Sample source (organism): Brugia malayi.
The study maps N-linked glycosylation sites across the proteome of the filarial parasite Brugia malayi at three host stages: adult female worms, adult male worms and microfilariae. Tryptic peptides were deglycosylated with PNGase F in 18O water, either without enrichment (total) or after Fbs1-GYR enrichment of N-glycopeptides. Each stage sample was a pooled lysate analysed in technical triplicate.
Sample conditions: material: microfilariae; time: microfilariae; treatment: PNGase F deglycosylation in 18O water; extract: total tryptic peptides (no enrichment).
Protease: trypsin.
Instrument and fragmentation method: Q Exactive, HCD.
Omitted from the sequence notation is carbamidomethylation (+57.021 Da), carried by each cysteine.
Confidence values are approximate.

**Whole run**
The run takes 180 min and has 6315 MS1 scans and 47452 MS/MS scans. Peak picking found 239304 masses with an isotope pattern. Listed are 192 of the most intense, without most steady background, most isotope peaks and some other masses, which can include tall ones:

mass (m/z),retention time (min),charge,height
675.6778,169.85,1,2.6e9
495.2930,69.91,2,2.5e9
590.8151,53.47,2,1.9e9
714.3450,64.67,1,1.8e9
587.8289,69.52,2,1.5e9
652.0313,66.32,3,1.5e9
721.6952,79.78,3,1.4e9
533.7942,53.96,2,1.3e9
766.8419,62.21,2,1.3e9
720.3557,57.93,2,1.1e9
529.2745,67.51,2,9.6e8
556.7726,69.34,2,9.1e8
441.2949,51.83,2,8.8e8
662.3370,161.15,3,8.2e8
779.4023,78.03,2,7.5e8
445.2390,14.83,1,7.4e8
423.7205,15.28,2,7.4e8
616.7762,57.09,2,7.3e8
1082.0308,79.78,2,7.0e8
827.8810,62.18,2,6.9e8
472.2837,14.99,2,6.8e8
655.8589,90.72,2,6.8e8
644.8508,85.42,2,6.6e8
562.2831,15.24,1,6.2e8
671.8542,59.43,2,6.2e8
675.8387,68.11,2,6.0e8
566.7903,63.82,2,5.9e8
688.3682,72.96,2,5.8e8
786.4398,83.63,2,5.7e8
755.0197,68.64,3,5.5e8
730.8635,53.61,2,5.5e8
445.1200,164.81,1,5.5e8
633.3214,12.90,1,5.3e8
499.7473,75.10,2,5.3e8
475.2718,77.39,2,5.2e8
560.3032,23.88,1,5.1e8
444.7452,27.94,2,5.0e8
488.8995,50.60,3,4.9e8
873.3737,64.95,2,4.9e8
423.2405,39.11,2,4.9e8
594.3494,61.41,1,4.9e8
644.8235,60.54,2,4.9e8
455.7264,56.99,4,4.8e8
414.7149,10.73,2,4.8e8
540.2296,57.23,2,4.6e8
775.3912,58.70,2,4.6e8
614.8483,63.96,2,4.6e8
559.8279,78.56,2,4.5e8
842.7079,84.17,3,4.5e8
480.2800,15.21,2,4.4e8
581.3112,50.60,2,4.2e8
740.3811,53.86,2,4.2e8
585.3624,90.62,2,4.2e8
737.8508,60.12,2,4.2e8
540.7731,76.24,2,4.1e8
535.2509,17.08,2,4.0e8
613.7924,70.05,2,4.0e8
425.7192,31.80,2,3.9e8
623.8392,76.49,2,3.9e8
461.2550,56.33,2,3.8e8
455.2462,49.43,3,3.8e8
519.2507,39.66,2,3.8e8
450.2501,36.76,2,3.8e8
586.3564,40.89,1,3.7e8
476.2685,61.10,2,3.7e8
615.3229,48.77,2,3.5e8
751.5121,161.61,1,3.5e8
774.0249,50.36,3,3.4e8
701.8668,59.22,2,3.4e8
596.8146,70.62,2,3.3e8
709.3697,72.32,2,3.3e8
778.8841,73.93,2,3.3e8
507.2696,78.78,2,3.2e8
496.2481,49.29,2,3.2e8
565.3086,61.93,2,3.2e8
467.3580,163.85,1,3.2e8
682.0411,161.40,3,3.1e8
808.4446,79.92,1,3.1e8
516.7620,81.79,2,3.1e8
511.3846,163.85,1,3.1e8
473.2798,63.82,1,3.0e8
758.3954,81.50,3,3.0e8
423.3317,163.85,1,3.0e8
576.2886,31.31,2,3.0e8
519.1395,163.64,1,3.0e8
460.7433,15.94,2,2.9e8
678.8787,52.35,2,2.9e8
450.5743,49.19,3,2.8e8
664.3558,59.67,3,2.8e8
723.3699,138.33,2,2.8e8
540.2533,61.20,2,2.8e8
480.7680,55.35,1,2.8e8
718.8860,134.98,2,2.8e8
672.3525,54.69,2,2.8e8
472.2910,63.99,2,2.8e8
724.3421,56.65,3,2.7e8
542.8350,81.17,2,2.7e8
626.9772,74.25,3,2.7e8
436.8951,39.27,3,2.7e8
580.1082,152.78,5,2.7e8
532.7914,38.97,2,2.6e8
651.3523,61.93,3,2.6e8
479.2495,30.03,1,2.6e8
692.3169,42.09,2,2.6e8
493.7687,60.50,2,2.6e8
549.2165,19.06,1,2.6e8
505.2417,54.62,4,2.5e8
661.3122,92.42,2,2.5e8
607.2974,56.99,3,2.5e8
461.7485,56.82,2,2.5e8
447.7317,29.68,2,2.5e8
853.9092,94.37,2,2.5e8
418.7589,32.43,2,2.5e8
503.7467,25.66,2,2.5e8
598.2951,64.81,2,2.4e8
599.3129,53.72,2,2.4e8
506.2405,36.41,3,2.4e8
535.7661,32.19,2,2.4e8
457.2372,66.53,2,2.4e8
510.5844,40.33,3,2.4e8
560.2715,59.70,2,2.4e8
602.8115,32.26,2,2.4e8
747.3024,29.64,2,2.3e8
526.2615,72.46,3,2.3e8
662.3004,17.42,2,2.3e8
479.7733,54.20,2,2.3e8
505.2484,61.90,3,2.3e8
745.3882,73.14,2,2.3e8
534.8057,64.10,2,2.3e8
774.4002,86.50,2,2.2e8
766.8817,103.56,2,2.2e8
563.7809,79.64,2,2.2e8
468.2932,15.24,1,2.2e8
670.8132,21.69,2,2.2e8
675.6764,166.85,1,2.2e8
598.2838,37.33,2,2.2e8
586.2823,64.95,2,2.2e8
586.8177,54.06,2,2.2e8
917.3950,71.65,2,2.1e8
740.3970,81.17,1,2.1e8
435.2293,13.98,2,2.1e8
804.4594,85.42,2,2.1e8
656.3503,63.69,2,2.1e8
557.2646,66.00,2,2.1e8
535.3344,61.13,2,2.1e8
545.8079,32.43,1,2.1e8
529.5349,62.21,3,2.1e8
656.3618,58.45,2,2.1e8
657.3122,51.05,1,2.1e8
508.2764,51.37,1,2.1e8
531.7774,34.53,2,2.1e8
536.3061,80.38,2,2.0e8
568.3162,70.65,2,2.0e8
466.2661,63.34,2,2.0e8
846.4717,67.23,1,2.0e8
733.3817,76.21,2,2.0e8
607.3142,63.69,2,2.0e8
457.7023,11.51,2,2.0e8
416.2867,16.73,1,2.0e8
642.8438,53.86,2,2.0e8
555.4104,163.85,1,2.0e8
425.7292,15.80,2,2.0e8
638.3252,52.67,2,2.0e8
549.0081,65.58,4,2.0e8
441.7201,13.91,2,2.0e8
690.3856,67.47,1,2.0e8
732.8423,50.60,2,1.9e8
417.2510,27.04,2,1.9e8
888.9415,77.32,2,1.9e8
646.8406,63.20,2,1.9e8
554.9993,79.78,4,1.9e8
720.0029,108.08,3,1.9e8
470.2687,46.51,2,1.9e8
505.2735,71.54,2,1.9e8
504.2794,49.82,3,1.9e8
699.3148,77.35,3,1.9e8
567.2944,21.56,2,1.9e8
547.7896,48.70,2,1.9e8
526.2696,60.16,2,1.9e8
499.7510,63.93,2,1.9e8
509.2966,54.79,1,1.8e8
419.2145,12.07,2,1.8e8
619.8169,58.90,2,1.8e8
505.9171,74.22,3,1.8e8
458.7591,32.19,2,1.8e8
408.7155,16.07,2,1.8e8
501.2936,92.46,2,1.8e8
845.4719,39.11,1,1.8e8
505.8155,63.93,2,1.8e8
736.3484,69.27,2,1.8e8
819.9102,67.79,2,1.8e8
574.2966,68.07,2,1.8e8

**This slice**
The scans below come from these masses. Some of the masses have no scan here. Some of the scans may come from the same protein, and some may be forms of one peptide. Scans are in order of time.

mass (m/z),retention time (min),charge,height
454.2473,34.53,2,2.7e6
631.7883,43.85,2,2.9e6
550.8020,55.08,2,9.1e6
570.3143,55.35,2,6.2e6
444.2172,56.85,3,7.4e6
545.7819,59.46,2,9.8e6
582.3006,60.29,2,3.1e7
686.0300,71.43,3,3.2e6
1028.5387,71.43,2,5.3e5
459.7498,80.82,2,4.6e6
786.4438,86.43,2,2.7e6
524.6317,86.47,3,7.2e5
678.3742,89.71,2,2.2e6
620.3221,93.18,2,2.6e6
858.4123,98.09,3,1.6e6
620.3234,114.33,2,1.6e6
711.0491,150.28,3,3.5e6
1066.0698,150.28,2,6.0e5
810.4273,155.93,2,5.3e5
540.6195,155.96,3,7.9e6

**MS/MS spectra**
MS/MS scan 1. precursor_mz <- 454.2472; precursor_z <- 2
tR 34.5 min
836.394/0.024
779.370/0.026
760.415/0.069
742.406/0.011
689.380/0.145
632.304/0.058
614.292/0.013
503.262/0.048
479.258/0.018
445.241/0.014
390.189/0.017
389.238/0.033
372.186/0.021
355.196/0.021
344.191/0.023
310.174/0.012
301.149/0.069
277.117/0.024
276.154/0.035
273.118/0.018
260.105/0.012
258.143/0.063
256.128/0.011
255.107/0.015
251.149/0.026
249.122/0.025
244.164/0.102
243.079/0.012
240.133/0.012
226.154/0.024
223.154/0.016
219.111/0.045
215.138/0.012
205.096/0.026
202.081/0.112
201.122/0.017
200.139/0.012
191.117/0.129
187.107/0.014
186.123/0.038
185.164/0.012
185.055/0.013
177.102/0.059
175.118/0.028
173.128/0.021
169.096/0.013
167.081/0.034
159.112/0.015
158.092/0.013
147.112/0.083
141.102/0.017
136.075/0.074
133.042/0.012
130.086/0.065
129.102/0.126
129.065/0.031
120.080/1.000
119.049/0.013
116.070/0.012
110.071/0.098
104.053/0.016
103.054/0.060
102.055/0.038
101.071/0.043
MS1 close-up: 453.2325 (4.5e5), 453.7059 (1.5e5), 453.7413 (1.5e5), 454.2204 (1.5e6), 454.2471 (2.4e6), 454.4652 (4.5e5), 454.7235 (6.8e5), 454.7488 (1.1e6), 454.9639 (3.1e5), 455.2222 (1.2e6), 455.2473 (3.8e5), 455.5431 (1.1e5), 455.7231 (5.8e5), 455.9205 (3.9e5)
Rank 1: FASNVIEK 0.98
Assignments: 102.055 E immonium; 120.080 F immonium; 129.102 y1-H2O; 130.086 y1-NH3; 147.112 y1; 191.117 a2; 202.081 int SN; 219.111 b2; 255.107 int ASN-H2O; 258.143 y2-H2O; 273.118 int ASN; 276.154 y2; 301.149 int SNV; 372.186 int ASNV; 389.238 y3; 445.241 prec-H2O^2; 689.380 y6; 742.406 y7-H2O; 760.415 y7

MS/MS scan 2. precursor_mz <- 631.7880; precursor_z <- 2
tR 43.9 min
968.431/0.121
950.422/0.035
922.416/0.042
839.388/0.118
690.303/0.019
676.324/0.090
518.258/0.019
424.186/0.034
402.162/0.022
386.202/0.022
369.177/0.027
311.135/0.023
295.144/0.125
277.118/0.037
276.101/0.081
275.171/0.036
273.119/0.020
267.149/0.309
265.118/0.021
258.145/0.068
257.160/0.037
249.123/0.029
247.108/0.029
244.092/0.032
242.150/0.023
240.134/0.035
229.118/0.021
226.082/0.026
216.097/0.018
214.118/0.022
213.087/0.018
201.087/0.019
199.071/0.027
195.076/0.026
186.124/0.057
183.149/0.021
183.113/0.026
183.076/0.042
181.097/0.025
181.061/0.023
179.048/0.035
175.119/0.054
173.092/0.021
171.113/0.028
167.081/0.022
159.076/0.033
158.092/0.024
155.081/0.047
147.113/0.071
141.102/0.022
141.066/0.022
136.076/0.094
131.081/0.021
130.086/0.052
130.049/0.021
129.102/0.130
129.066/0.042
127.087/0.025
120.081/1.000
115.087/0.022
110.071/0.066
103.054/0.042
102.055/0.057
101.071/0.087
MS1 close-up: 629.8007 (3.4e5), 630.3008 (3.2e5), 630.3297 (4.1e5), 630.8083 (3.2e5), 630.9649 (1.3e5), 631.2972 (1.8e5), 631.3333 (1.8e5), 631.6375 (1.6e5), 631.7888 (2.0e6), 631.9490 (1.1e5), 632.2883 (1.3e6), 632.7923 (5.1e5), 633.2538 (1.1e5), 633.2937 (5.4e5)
Rank 1: FFEYGTNEQK 0.99
Assignments: 101.071 Q immonium; 102.055 E immonium; 120.081 F immonium; 129.102 y1-H2O; 130.086 y1-NH3; 131.081 int GT-CO; 136.076 Y immonium; 141.066 int GT-H2O; 147.113 y1; 159.076 int GT; 216.097 int TN; 226.082 int NE-H2O; 244.092 int NE; 249.123 int FE-CO; 257.160 y2-H2O; 258.145 y2-NH3; 267.149 a2; 273.119 int GTN; 275.171 y2; 277.118 int FE; 295.144 b2; 386.202 y3-H2O; 402.162 int GTNE; 424.186 b3; 518.258 y4; 676.324 y6; 839.388 y7; 950.422 y8-H2O; 968.431 y8

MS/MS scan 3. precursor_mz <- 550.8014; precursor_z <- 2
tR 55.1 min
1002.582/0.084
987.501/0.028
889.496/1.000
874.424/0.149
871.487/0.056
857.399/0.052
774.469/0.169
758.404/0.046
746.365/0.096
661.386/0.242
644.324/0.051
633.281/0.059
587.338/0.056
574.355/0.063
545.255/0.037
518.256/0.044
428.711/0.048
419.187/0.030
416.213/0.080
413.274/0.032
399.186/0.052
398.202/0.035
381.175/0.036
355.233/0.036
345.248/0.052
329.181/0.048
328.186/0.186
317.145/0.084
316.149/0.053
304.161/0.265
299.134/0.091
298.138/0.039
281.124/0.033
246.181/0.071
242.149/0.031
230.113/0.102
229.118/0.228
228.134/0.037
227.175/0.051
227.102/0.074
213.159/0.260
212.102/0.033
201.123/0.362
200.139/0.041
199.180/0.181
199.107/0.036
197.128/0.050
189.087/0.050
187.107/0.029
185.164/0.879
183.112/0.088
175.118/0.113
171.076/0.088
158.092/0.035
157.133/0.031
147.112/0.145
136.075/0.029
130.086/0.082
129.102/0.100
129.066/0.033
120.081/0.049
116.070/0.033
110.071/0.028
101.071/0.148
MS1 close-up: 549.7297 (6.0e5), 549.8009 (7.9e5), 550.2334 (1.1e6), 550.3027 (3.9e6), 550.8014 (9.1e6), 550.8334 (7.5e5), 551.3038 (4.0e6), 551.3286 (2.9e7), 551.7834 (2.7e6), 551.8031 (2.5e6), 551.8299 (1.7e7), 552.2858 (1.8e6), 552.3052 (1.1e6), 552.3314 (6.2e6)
Rank 1: IIQLDVDER 0.99
Assignments: 101.071 Q immonium; 158.092 y1-NH3; 175.118 y1; 199.180 a2; 227.175 b2; 304.161 y2; 317.145 y5^2; 355.233 b3; 419.187 y3; 428.711 y7-H2O^2; 518.256 y4; 633.281 y5; 746.365 y6; 857.399 y7-NH3; 874.424 y7; 987.501 y8
Probably co-isolated: VIDISTQVVK (2+, m/z 551.33): 147.112 y1; 213.159 b2; 246.181 y2; 328.186 b3; 345.248 y3; 574.355 y5; 661.386 y6; 774.469 y7; 889.496 y8; 1002.582 y9

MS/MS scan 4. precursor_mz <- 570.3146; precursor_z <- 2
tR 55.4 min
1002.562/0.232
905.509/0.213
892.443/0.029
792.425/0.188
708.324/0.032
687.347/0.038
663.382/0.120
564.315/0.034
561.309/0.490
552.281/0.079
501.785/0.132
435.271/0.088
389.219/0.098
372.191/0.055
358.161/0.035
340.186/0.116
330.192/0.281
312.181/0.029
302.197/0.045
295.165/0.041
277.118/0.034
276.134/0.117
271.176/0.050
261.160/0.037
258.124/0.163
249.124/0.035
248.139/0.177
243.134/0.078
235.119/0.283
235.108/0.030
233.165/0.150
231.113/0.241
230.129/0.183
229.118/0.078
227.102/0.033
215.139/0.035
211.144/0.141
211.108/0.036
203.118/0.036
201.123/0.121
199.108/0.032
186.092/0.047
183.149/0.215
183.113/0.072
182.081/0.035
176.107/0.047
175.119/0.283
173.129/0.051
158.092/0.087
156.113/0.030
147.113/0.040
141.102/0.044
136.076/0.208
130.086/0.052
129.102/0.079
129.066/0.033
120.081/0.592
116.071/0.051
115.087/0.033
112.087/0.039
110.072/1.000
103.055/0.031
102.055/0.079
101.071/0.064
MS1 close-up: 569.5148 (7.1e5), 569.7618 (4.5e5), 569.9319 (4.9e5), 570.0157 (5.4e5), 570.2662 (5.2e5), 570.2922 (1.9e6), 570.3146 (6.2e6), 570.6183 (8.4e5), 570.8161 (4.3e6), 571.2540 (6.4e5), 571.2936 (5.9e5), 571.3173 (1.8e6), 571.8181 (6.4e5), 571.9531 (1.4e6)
Rank 1: HPLEVEFIR 0.99
Assignments: 102.055 E immonium; 110.072 H immonium; 112.087 R-NH3 immonium; 120.081 F immonium; 158.092 y1-NH3; 175.119 y1; 183.149 int PL-CO; 201.123 int EV-CO; 211.108 int EV-H2O; 211.144 int PL; 215.139 int LE-CO; 229.118 int EV; 233.165 int FI-CO; 235.119 b2; 243.134 int LE; 249.124 int EF-CO; 261.160 int FI; 271.176 y2-NH3; 277.118 int EF; 330.192 b3-H2O; 340.186 int PLE; 358.161 int EVE; 435.271 y3; 501.785 y8^2; 561.309 prec-H2O^2; 564.315 y4; 663.382 y5; 687.347 b6-H2O; 792.425 y6; 905.509 y7; 1002.562 y8

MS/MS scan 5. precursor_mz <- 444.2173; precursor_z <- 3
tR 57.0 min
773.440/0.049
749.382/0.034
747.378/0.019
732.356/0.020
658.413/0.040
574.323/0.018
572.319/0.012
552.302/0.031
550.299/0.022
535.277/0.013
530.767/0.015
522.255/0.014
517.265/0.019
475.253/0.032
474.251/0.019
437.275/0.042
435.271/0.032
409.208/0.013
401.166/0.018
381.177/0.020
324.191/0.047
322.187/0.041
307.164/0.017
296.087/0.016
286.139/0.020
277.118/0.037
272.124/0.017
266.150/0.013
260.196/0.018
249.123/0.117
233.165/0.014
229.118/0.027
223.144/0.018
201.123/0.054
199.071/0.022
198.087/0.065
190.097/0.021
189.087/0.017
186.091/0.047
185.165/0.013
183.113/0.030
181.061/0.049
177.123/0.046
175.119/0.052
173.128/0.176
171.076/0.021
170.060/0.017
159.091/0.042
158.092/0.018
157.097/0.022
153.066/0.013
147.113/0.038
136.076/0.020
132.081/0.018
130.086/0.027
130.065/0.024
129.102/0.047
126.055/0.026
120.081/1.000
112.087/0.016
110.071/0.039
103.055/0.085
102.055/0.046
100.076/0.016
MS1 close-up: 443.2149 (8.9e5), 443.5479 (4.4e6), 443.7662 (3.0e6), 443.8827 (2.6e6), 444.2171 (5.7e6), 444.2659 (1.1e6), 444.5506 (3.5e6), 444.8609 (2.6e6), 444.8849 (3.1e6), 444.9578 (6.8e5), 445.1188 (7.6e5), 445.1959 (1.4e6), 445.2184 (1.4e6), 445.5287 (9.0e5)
Rank 1: no reliable match

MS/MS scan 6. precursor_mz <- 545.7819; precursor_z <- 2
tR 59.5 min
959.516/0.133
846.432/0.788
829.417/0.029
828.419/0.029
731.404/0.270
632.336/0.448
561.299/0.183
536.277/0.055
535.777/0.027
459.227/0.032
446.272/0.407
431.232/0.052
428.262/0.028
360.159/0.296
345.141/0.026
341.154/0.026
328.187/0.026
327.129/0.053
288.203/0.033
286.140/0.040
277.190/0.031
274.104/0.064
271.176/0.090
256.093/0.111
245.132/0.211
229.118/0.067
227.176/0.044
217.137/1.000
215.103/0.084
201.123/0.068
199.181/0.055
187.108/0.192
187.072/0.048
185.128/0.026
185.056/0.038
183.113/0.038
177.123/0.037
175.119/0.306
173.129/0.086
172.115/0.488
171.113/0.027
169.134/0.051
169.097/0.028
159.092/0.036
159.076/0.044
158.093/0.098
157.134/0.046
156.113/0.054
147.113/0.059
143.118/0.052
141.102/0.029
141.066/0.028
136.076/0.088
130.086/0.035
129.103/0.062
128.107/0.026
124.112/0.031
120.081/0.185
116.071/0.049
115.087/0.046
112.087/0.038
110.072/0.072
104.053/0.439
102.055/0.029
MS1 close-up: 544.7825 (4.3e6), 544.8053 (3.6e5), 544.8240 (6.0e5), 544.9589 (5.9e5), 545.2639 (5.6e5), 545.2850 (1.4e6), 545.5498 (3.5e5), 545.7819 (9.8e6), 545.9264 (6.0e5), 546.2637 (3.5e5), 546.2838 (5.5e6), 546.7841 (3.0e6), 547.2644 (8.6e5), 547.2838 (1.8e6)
Rank 1: MLDVADSALR 0.99
Assignments: 104.053 M immonium; 112.087 R-NH3 immonium; 141.066 int SA-H2O; 143.118 int VA-CO; 157.134 int AL-CO; 158.093 y1-NH3; 159.076 int SA; 171.113 int VA; 175.119 y1; 185.128 int AL; 187.072 int AD; 187.108 int DV-CO; 201.123 int LD-CO; 215.103 int DV; 217.137 a2; 229.118 int LD; 245.132 b2; 256.093 int ADS-H2O; 271.176 y2-NH3; 274.104 int ADS; 286.140 int DVA; 288.203 y2; 328.187 int LDV; 345.141 int ADSA; 360.159 b3; 428.262 y4-H2O; 431.232 a4; 446.272 y4; 459.227 b4; 561.299 y5; 632.336 y6; 731.404 y7; 828.419 y8-H2O; 829.417 y8-H2O iso1; 846.432 y8; 959.516 y9

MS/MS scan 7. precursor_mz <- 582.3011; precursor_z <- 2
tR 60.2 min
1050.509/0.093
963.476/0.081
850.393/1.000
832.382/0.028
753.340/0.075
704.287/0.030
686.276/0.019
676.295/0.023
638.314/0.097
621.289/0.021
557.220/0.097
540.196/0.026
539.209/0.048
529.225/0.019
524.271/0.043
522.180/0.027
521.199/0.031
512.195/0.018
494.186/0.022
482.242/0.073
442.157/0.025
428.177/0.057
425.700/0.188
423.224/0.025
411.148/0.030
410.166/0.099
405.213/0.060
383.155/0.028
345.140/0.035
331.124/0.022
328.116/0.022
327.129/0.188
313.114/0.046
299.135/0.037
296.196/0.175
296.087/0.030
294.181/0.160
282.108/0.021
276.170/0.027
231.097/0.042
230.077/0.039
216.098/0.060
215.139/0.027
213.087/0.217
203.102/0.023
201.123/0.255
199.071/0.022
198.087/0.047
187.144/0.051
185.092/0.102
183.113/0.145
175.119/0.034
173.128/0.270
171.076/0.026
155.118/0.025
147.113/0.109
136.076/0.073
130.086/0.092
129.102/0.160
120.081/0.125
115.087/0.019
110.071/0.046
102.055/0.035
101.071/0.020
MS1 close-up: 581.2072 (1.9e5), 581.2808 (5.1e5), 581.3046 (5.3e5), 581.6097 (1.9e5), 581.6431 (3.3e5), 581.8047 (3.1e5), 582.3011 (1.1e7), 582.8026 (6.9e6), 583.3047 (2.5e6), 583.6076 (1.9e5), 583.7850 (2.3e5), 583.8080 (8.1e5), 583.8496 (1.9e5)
Rank 1: ISIPDNTEFK 0.99
Assignments: 102.055 E immonium; 120.081 F immonium; 129.102 y1-H2O; 130.086 y1-NH3; 147.113 y1; 173.128 a2; 183.113 b2-H2O; 185.092 int PD-CO; 198.087 int NT-H2O; 201.123 b2; 203.102 int TE-CO; 213.087 int PD; 216.098 int NT; 230.077 int DN; 231.097 int TE; 276.170 y2-H2O; 294.181 y2; 296.196 b3-H2O; 313.114 int DNT-H2O; 327.129 int PDN; 331.124 int DNT; 345.140 int NTE; 405.213 y3-H2O; 423.224 y3; 425.700 y7^2; 428.177 int PDNT; 482.242 y8^2; 524.271 y4; 557.220 int PDNTE; 621.289 y5-NH3; 638.314 y5; 704.287 int PDNTEF; 753.340 y6; 832.382 y7-H2O; 850.393 y7; 963.476 y8; 1050.509 y9

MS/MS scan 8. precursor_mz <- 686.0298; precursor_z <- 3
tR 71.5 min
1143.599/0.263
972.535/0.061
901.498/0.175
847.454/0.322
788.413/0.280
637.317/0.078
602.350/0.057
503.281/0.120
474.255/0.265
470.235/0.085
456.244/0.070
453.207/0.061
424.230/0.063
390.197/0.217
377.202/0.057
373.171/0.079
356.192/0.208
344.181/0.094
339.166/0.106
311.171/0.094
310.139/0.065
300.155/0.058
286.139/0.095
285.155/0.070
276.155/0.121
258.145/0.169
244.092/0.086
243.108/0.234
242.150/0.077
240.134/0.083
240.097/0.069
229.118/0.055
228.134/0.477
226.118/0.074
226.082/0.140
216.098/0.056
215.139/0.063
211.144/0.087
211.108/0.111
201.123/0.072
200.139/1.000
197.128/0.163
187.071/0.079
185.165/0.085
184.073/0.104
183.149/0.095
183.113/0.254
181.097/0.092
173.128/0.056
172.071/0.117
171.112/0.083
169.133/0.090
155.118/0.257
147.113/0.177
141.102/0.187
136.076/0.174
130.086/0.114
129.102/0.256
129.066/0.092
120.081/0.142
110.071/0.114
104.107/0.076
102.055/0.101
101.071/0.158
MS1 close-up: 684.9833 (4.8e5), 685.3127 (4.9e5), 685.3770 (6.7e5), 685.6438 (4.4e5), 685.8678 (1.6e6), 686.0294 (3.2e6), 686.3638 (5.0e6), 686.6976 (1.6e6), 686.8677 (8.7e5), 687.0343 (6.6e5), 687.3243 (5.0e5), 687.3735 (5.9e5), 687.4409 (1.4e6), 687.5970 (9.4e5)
Rank 1: INQLQQLNEQPLYPTEK 0.99
Assignments: 101.071 Q immonium; 102.055 E immonium; 129.102 y1-H2O; 130.086 y1-NH3; 136.076 Y immonium; 147.113 y1; 200.139 a2; 211.108 b2-NH3; 228.134 b2; 229.118 y4-NH3^2; 258.145 y2-H2O; 276.155 y2; 339.166 b3-NH3; 356.192 b3; 377.202 y3; 424.230 y7^2; 456.244 y4-H2O; 474.255 y4; 637.317 y5; 847.454 y7

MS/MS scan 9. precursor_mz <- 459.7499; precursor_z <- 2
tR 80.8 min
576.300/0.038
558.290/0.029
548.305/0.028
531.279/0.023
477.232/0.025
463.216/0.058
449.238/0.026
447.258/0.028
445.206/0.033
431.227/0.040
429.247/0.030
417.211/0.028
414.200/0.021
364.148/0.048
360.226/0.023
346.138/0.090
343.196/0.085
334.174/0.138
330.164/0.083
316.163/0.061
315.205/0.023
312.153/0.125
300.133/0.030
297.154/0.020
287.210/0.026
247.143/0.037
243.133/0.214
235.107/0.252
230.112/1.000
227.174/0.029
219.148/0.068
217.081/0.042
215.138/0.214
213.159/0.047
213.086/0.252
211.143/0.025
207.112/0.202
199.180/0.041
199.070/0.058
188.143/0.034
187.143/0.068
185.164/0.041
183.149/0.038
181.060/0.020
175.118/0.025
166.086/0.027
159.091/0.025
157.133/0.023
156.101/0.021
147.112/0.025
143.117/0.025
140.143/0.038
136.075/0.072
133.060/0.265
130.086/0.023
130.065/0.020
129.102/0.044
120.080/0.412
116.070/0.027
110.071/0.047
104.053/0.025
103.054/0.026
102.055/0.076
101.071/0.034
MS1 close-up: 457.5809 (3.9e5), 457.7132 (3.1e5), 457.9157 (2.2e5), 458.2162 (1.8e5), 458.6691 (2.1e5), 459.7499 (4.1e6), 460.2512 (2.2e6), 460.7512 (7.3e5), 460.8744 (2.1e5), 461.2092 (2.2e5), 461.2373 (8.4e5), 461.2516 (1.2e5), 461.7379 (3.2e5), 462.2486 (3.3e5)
Rank 1: LESFVLPN 0.99
Assignments: 102.055 E immonium; 120.080 F immonium; 133.060 y1; 183.149 int LP-CO; 185.164 int VL-CO; 199.070 int ES-H2O; 207.112 int SF-CO; 211.143 int LP; 213.086 y2-NH3; 213.159 int VL; 215.138 a2; 217.081 int ES; 219.148 int FV-CO; 230.112 y2; 235.107 int SF; 243.133 b2; 247.143 int FV; 312.153 b3-H2O; 316.163 int SFV-H2O; 330.164 b3; 334.174 int SFV; 343.196 y3; 346.138 int ESF-H2O; 360.226 int FVL; 364.148 int ESF; 447.258 int SFVL; 449.238 a4; 463.216 int ESFV; 477.232 b4; 548.305 a5; 558.290 b5-H2O; 576.300 b5

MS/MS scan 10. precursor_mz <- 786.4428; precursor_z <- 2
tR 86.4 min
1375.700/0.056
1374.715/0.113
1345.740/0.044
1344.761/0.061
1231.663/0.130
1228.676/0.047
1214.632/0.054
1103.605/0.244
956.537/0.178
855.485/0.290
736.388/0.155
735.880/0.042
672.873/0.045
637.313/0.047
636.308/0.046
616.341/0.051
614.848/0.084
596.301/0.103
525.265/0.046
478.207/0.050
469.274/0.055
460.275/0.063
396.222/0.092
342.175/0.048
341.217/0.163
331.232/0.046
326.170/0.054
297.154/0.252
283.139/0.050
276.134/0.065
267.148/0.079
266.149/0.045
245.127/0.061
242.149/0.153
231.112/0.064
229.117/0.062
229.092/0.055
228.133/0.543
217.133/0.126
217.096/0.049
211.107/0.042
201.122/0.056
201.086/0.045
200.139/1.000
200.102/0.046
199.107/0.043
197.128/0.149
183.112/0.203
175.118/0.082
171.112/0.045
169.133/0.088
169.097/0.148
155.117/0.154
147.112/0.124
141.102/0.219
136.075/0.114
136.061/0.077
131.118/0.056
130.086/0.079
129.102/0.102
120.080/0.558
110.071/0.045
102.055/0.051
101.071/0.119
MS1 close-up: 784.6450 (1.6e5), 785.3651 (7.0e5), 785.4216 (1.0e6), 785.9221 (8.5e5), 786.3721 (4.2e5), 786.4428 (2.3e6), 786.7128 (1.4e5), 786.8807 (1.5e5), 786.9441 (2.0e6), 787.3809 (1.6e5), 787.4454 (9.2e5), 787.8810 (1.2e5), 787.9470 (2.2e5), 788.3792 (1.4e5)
Rank 1: NIIQFTPAQVEAIK 0.99
Assignments: 101.071 Q immonium; 102.055 E immonium; 120.080 F immonium; 129.102 y1-H2O; 130.086 y1-NH3; 141.102 int PA-CO; 147.112 y1; 169.097 int PA; 171.112 int TP-CO; 199.107 int TP; 200.102 int AQ; 200.139 a2; 201.086 int EA; 201.122 int VE-CO; 211.107 b2-NH3; 228.133 b2; 229.117 int VE; 242.149 int IQ; 276.134 int QF; 297.154 int PAQ; 331.232 y3; 341.217 b3; 396.222 int PAQV; 460.275 y4; 469.274 b4; 525.265 int PAQVE; 596.301 int PAQVEA; 616.341 b5; 672.873 y12^2; 855.485 y8; 956.537 y9; 1103.605 y10; 1214.632 y11-NH3; 1231.663 y11

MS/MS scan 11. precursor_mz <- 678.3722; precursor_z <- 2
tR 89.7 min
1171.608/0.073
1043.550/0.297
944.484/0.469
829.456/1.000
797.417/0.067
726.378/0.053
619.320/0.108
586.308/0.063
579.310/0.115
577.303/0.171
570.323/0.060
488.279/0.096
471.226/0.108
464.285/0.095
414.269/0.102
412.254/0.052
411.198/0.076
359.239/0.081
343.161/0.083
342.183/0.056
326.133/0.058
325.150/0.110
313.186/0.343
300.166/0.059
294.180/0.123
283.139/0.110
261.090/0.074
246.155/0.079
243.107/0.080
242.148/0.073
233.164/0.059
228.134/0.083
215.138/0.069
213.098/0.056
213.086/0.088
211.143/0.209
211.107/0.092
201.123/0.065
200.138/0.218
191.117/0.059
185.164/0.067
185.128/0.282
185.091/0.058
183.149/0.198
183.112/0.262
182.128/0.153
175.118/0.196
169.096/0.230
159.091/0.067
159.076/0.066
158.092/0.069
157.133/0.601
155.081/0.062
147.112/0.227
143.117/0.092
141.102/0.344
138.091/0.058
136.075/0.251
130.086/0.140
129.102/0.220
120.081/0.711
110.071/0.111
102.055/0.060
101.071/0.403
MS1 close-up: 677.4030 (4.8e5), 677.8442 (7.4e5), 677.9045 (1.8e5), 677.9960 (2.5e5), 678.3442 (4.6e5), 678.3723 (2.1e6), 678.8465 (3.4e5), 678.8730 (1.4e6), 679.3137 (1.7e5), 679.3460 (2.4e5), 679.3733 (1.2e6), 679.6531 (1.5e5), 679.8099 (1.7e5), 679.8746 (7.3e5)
Rank 1: AIQVDPLMEIAR 0.99
Assignments: 101.071 Q immonium; 102.055 E immonium; 157.133 a2; 158.092 y1-NH3; 175.118 y1; 185.128 b2; 246.155 y2; 313.186 b3; 342.183 int PLM; 343.161 int QVD; 359.239 y3; 412.254 b4; 471.226 int PLME; 488.279 y4; 577.303 y10-H2O^2; 586.308 y10^2; 619.320 y5; 829.456 y7; 944.484 y8; 1043.550 y9; 1171.608 y10

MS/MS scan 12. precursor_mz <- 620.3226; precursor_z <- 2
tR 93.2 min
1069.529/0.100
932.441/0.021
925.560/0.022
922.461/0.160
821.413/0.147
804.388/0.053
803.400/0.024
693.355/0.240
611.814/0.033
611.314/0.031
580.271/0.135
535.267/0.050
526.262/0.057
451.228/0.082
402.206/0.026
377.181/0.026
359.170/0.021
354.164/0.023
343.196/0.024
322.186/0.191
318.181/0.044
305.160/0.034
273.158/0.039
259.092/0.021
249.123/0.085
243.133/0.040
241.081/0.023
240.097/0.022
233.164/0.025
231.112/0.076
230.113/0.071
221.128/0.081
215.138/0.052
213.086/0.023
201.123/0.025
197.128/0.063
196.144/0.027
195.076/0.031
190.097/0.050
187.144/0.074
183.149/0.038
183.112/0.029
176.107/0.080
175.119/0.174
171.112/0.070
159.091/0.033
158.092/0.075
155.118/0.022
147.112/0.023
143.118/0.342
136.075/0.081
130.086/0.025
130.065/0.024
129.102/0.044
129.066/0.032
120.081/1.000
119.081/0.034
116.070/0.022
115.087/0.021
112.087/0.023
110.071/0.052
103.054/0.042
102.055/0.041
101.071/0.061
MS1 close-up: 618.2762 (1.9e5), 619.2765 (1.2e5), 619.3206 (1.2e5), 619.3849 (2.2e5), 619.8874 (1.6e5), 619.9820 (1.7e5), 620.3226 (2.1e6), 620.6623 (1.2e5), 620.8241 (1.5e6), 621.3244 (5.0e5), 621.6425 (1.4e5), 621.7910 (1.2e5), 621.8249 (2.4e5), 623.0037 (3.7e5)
Rank 1: GIFTQLEEFR 0.99
Assignments: 101.071 Q immonium; 102.055 E immonium; 112.087 R-NH3 immonium; 120.081 F immonium; 143.118 a2; 158.092 y1-NH3; 171.112 b2; 175.119 y1; 215.138 int LE-CO; 221.128 int FT-CO; 230.113 int TQ; 231.112 int FT-H2O; 241.081 int EE-H2O; 243.133 int LE; 249.123 int FT; 259.092 int EE; 305.160 y2-NH3; 318.181 b3; 322.186 y2; 343.196 int TQL; 359.170 int FTQ-H2O; 377.181 int FTQ; 402.206 y6-H2O^2; 451.228 y3; 526.262 y8-H2O^2; 535.267 y8^2; 580.271 y4; 611.314 prec-H2O^2; 611.814 prec-H2O^2 iso1; 693.355 y5; 803.400 y6-H2O; 804.388 y6-NH3; 821.413 y6; 922.461 y7; 1069.529 y8

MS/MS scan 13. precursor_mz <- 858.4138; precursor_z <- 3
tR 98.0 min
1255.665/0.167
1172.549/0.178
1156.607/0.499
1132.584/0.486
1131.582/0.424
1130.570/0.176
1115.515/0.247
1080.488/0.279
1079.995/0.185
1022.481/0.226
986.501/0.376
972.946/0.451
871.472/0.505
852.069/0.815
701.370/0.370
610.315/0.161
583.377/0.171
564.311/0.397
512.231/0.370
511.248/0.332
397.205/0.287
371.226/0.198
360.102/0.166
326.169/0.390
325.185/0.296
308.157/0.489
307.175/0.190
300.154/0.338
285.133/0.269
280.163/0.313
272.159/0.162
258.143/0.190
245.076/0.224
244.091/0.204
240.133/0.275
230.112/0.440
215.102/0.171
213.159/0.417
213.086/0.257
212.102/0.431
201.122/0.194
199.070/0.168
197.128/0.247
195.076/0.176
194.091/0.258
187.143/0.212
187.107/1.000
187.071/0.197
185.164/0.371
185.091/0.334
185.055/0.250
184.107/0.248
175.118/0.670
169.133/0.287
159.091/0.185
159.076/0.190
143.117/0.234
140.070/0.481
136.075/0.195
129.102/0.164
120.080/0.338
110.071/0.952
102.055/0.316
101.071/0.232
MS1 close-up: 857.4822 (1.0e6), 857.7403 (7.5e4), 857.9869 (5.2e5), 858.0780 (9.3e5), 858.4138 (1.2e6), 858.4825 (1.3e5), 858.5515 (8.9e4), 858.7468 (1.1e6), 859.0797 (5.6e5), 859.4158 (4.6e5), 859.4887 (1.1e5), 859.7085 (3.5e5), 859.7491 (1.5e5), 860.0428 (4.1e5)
Rank 1: QTLADVDDESNEVGIDGIHFLER selected as M+1 0.99
Assignments: 101.071 a1; 102.055 E immonium; 110.071 H immonium; 120.080 F immonium; 159.076 int AD-CO; 175.118 y1; 187.071 int AD; 187.107 int DV-CO; 212.102 b2-H2O; 213.086 b2-NH3; 215.102 int DV; 230.112 b2; 244.091 int NE; 245.076 int DE; 285.133 int HF; 300.154 int LAD; 325.185 b3-H2O; 326.169 b3-NH3; 360.102 int DDE; 397.205 b4-NH3; 511.248 b5-H2O; 512.231 b5-NH3; 564.311 y4; 610.315 b6-H2O; 701.370 y5; 852.069 prec-H2O^3; 871.472 y7; 972.946 y17^2; 986.501 y8; 1022.481 y18^2; 1079.995 y19^2; 1080.488 y19^2 iso1; 1115.515 y20^2; 1156.607 y10; 1255.665 y11

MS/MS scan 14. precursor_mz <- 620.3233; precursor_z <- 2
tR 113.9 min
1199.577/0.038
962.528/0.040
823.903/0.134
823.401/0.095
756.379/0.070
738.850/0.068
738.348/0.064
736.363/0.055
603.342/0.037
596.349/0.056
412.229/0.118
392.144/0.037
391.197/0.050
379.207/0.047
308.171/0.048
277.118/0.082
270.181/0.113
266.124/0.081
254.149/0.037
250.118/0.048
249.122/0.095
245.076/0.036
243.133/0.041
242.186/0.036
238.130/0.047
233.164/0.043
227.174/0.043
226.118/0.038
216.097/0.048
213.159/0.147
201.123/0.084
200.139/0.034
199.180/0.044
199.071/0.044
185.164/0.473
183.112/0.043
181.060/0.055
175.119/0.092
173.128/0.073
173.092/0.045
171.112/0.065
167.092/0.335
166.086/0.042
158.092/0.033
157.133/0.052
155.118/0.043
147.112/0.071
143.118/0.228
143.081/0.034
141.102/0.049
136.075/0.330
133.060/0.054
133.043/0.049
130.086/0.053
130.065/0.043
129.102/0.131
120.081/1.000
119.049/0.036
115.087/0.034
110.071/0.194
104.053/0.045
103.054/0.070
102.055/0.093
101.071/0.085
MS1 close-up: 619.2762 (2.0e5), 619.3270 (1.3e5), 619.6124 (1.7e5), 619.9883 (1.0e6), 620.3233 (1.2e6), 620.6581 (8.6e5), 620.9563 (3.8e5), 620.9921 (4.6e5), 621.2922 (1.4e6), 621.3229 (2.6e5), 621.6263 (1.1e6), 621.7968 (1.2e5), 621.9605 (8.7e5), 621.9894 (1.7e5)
Rank 1: NYLIEMITSR 0.45
Assignments: 102.055 E immonium; 104.053 M immonium; 136.075 Y immonium; 158.092 y1-NH3; 175.119 y1; 250.118 a2; 391.197 b3; 736.363 y6; 962.528 y8

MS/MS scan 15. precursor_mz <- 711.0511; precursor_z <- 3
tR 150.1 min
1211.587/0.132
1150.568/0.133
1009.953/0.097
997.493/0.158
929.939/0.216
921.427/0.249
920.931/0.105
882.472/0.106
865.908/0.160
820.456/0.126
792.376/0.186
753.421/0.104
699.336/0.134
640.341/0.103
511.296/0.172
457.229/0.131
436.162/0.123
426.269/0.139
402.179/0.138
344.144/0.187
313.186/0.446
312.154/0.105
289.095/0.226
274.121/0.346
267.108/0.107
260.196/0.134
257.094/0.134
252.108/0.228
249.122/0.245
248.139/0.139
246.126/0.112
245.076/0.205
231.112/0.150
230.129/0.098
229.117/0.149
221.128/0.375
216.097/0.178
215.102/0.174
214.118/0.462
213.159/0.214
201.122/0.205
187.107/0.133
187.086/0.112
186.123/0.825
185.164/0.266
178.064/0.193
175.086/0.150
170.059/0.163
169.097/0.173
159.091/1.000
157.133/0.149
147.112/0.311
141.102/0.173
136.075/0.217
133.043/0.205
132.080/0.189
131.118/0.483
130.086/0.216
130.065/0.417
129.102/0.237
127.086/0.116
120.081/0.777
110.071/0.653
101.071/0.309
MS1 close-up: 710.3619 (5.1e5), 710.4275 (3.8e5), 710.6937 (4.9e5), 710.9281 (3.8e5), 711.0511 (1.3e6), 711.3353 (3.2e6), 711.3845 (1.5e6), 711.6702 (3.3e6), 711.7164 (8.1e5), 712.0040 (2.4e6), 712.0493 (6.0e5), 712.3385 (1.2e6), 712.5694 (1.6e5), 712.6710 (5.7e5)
Rank 1: NVVIVEDIVDSGATMSQLLK 0.90
Assignments: 101.071 Q immonium; 129.102 y1-H2O; 130.086 y1-NH3; 147.112 y1; 186.123 a2; 214.118 b2; 260.196 y2; 313.186 b3; 426.269 b4; 820.456 y7; 1150.568 y11
Probably co-isolated: LCQFWWDVDELEHNLK (3+, m/z 711.34): 274.121 b2; 402.179 b3; 511.296 y4; 640.341 y5; 753.421 y6; 997.493 y8; 1211.587 y10

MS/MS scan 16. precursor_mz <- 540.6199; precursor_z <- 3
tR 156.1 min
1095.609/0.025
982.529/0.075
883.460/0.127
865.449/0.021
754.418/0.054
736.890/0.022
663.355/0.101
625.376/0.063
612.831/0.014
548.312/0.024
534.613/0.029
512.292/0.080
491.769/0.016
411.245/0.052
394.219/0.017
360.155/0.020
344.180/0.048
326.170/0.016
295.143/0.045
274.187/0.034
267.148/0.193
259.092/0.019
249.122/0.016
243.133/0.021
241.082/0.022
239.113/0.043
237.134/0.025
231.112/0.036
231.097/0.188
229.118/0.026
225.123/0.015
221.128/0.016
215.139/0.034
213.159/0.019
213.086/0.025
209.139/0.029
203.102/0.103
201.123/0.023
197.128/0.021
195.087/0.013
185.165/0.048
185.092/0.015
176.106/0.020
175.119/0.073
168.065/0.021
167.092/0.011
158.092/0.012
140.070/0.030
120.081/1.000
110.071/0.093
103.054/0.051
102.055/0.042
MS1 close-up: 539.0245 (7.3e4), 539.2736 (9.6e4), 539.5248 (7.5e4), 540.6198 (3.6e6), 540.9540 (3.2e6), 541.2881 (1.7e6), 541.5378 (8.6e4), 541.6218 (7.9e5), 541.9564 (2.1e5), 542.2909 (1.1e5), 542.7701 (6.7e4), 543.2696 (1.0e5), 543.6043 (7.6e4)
Rank 1: FFTELVEELTHVR 0.99
Assignments: 102.055 E immonium; 110.071 H immonium; 120.081 F immonium; 158.092 y1-NH3; 175.119 y1; 185.165 int LV-CO; 197.128 int LT-H2O; 201.123 int VE-CO; 203.102 int TE-CO; 209.139 int HV-CO; 213.086 int TE-H2O; 213.159 int LV; 215.139 int LT; 221.128 int FT-CO; 225.123 int EL-H2O; 229.118 int VE; 231.097 int TE; 231.112 int FT-H2O; 237.134 int HV; 239.113 int TH; 241.082 int EE-H2O; 243.133 int EL; 249.122 int FT; 259.092 int EE; 267.148 a2; 274.187 y2; 295.143 b2; 326.170 int TEL-H2O; 344.180 int TEL; 394.219 y3-NH3; 411.245 y3; 491.769 y8^2; 512.292 y4; 534.613 prec-H2O^3; 548.312 y9^2; 612.831 y10^2; 625.376 y5; 663.355 y11^2; 736.890 y12^2; 754.418 y6; 865.449 y7-H2O; 883.460 y7; 982.529 y8; 1095.609 y9

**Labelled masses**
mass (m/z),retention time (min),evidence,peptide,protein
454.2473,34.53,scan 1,FASNVIEK,Bma-puf-9
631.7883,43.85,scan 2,FFEYGTNEQK,Bma-puf-9
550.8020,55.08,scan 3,IIQLDVDER,bma-emb-4
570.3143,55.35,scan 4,HPLEVEFIR,bma-hprt-1
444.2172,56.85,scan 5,unknown,-
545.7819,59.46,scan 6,MLDVADSALR,Bma-puf-9
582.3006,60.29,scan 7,ISIPDNTEFK,bma-hprt-1
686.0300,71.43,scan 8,INQLQQLNEQPLYPTEK,bma-emb-4
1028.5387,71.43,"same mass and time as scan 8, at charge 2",INQLQQLNEQPLYPTEK,bma-emb-4
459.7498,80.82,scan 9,LESFVLPN,bma-hprt-1
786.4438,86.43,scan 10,NIIQFTPAQVEAIK,bma-emb-4
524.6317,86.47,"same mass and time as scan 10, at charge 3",NIIQFTPAQVEAIK,bma-emb-4
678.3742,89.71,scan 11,AIQVDPLMEIAR,bma-emb-4
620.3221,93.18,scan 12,GIFTQLEEFR,bma-emb-4
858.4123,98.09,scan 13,QTLADVDDESNEVGIDGIHFLER selected as M+1,bma-emb-4
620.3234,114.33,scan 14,NYLIEMITSR (only a guess),"bma-emb-4, if the peptide is right"
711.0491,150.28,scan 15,NVVIVEDIVDSGATMSQLLK,bma-hprt-1
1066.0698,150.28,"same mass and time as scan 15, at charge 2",NVVIVEDIVDSGATMSQLLK,bma-hprt-1
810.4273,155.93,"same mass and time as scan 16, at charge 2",FFTELVEELTHVR,bma-hprt-1
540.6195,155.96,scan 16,FFTELVEELTHVR,bma-hprt-1

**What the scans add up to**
- Scans 1, 2 and 6: 3 peptides of BMA-PUF-9 (Bma-puf-9, A0A0H5SHI1). These scans cover residues 439-448, 616-623 and 667-676 of its 730 residues.
- Scans 3, 8, 10, 11, 12 and 13: 6 peptides of BMA-EMB-4 (bma-emb-4, A0A0K0JR58). These scans cover residues 11-22, 223-245, 410-426, 789-802, 857-865 and 995-1004 of its 1440 residues. Scan 14 may belong here too.
- Scans 4, 7, 9, 15 and 16: 5 peptides of Hypoxanthine phosphoribosyltransferase (bma-hprt-1, A0A0H5S2S1). These scans cover residues 10-27, 84-96, 101-109 and 137-156 of its 228 residues.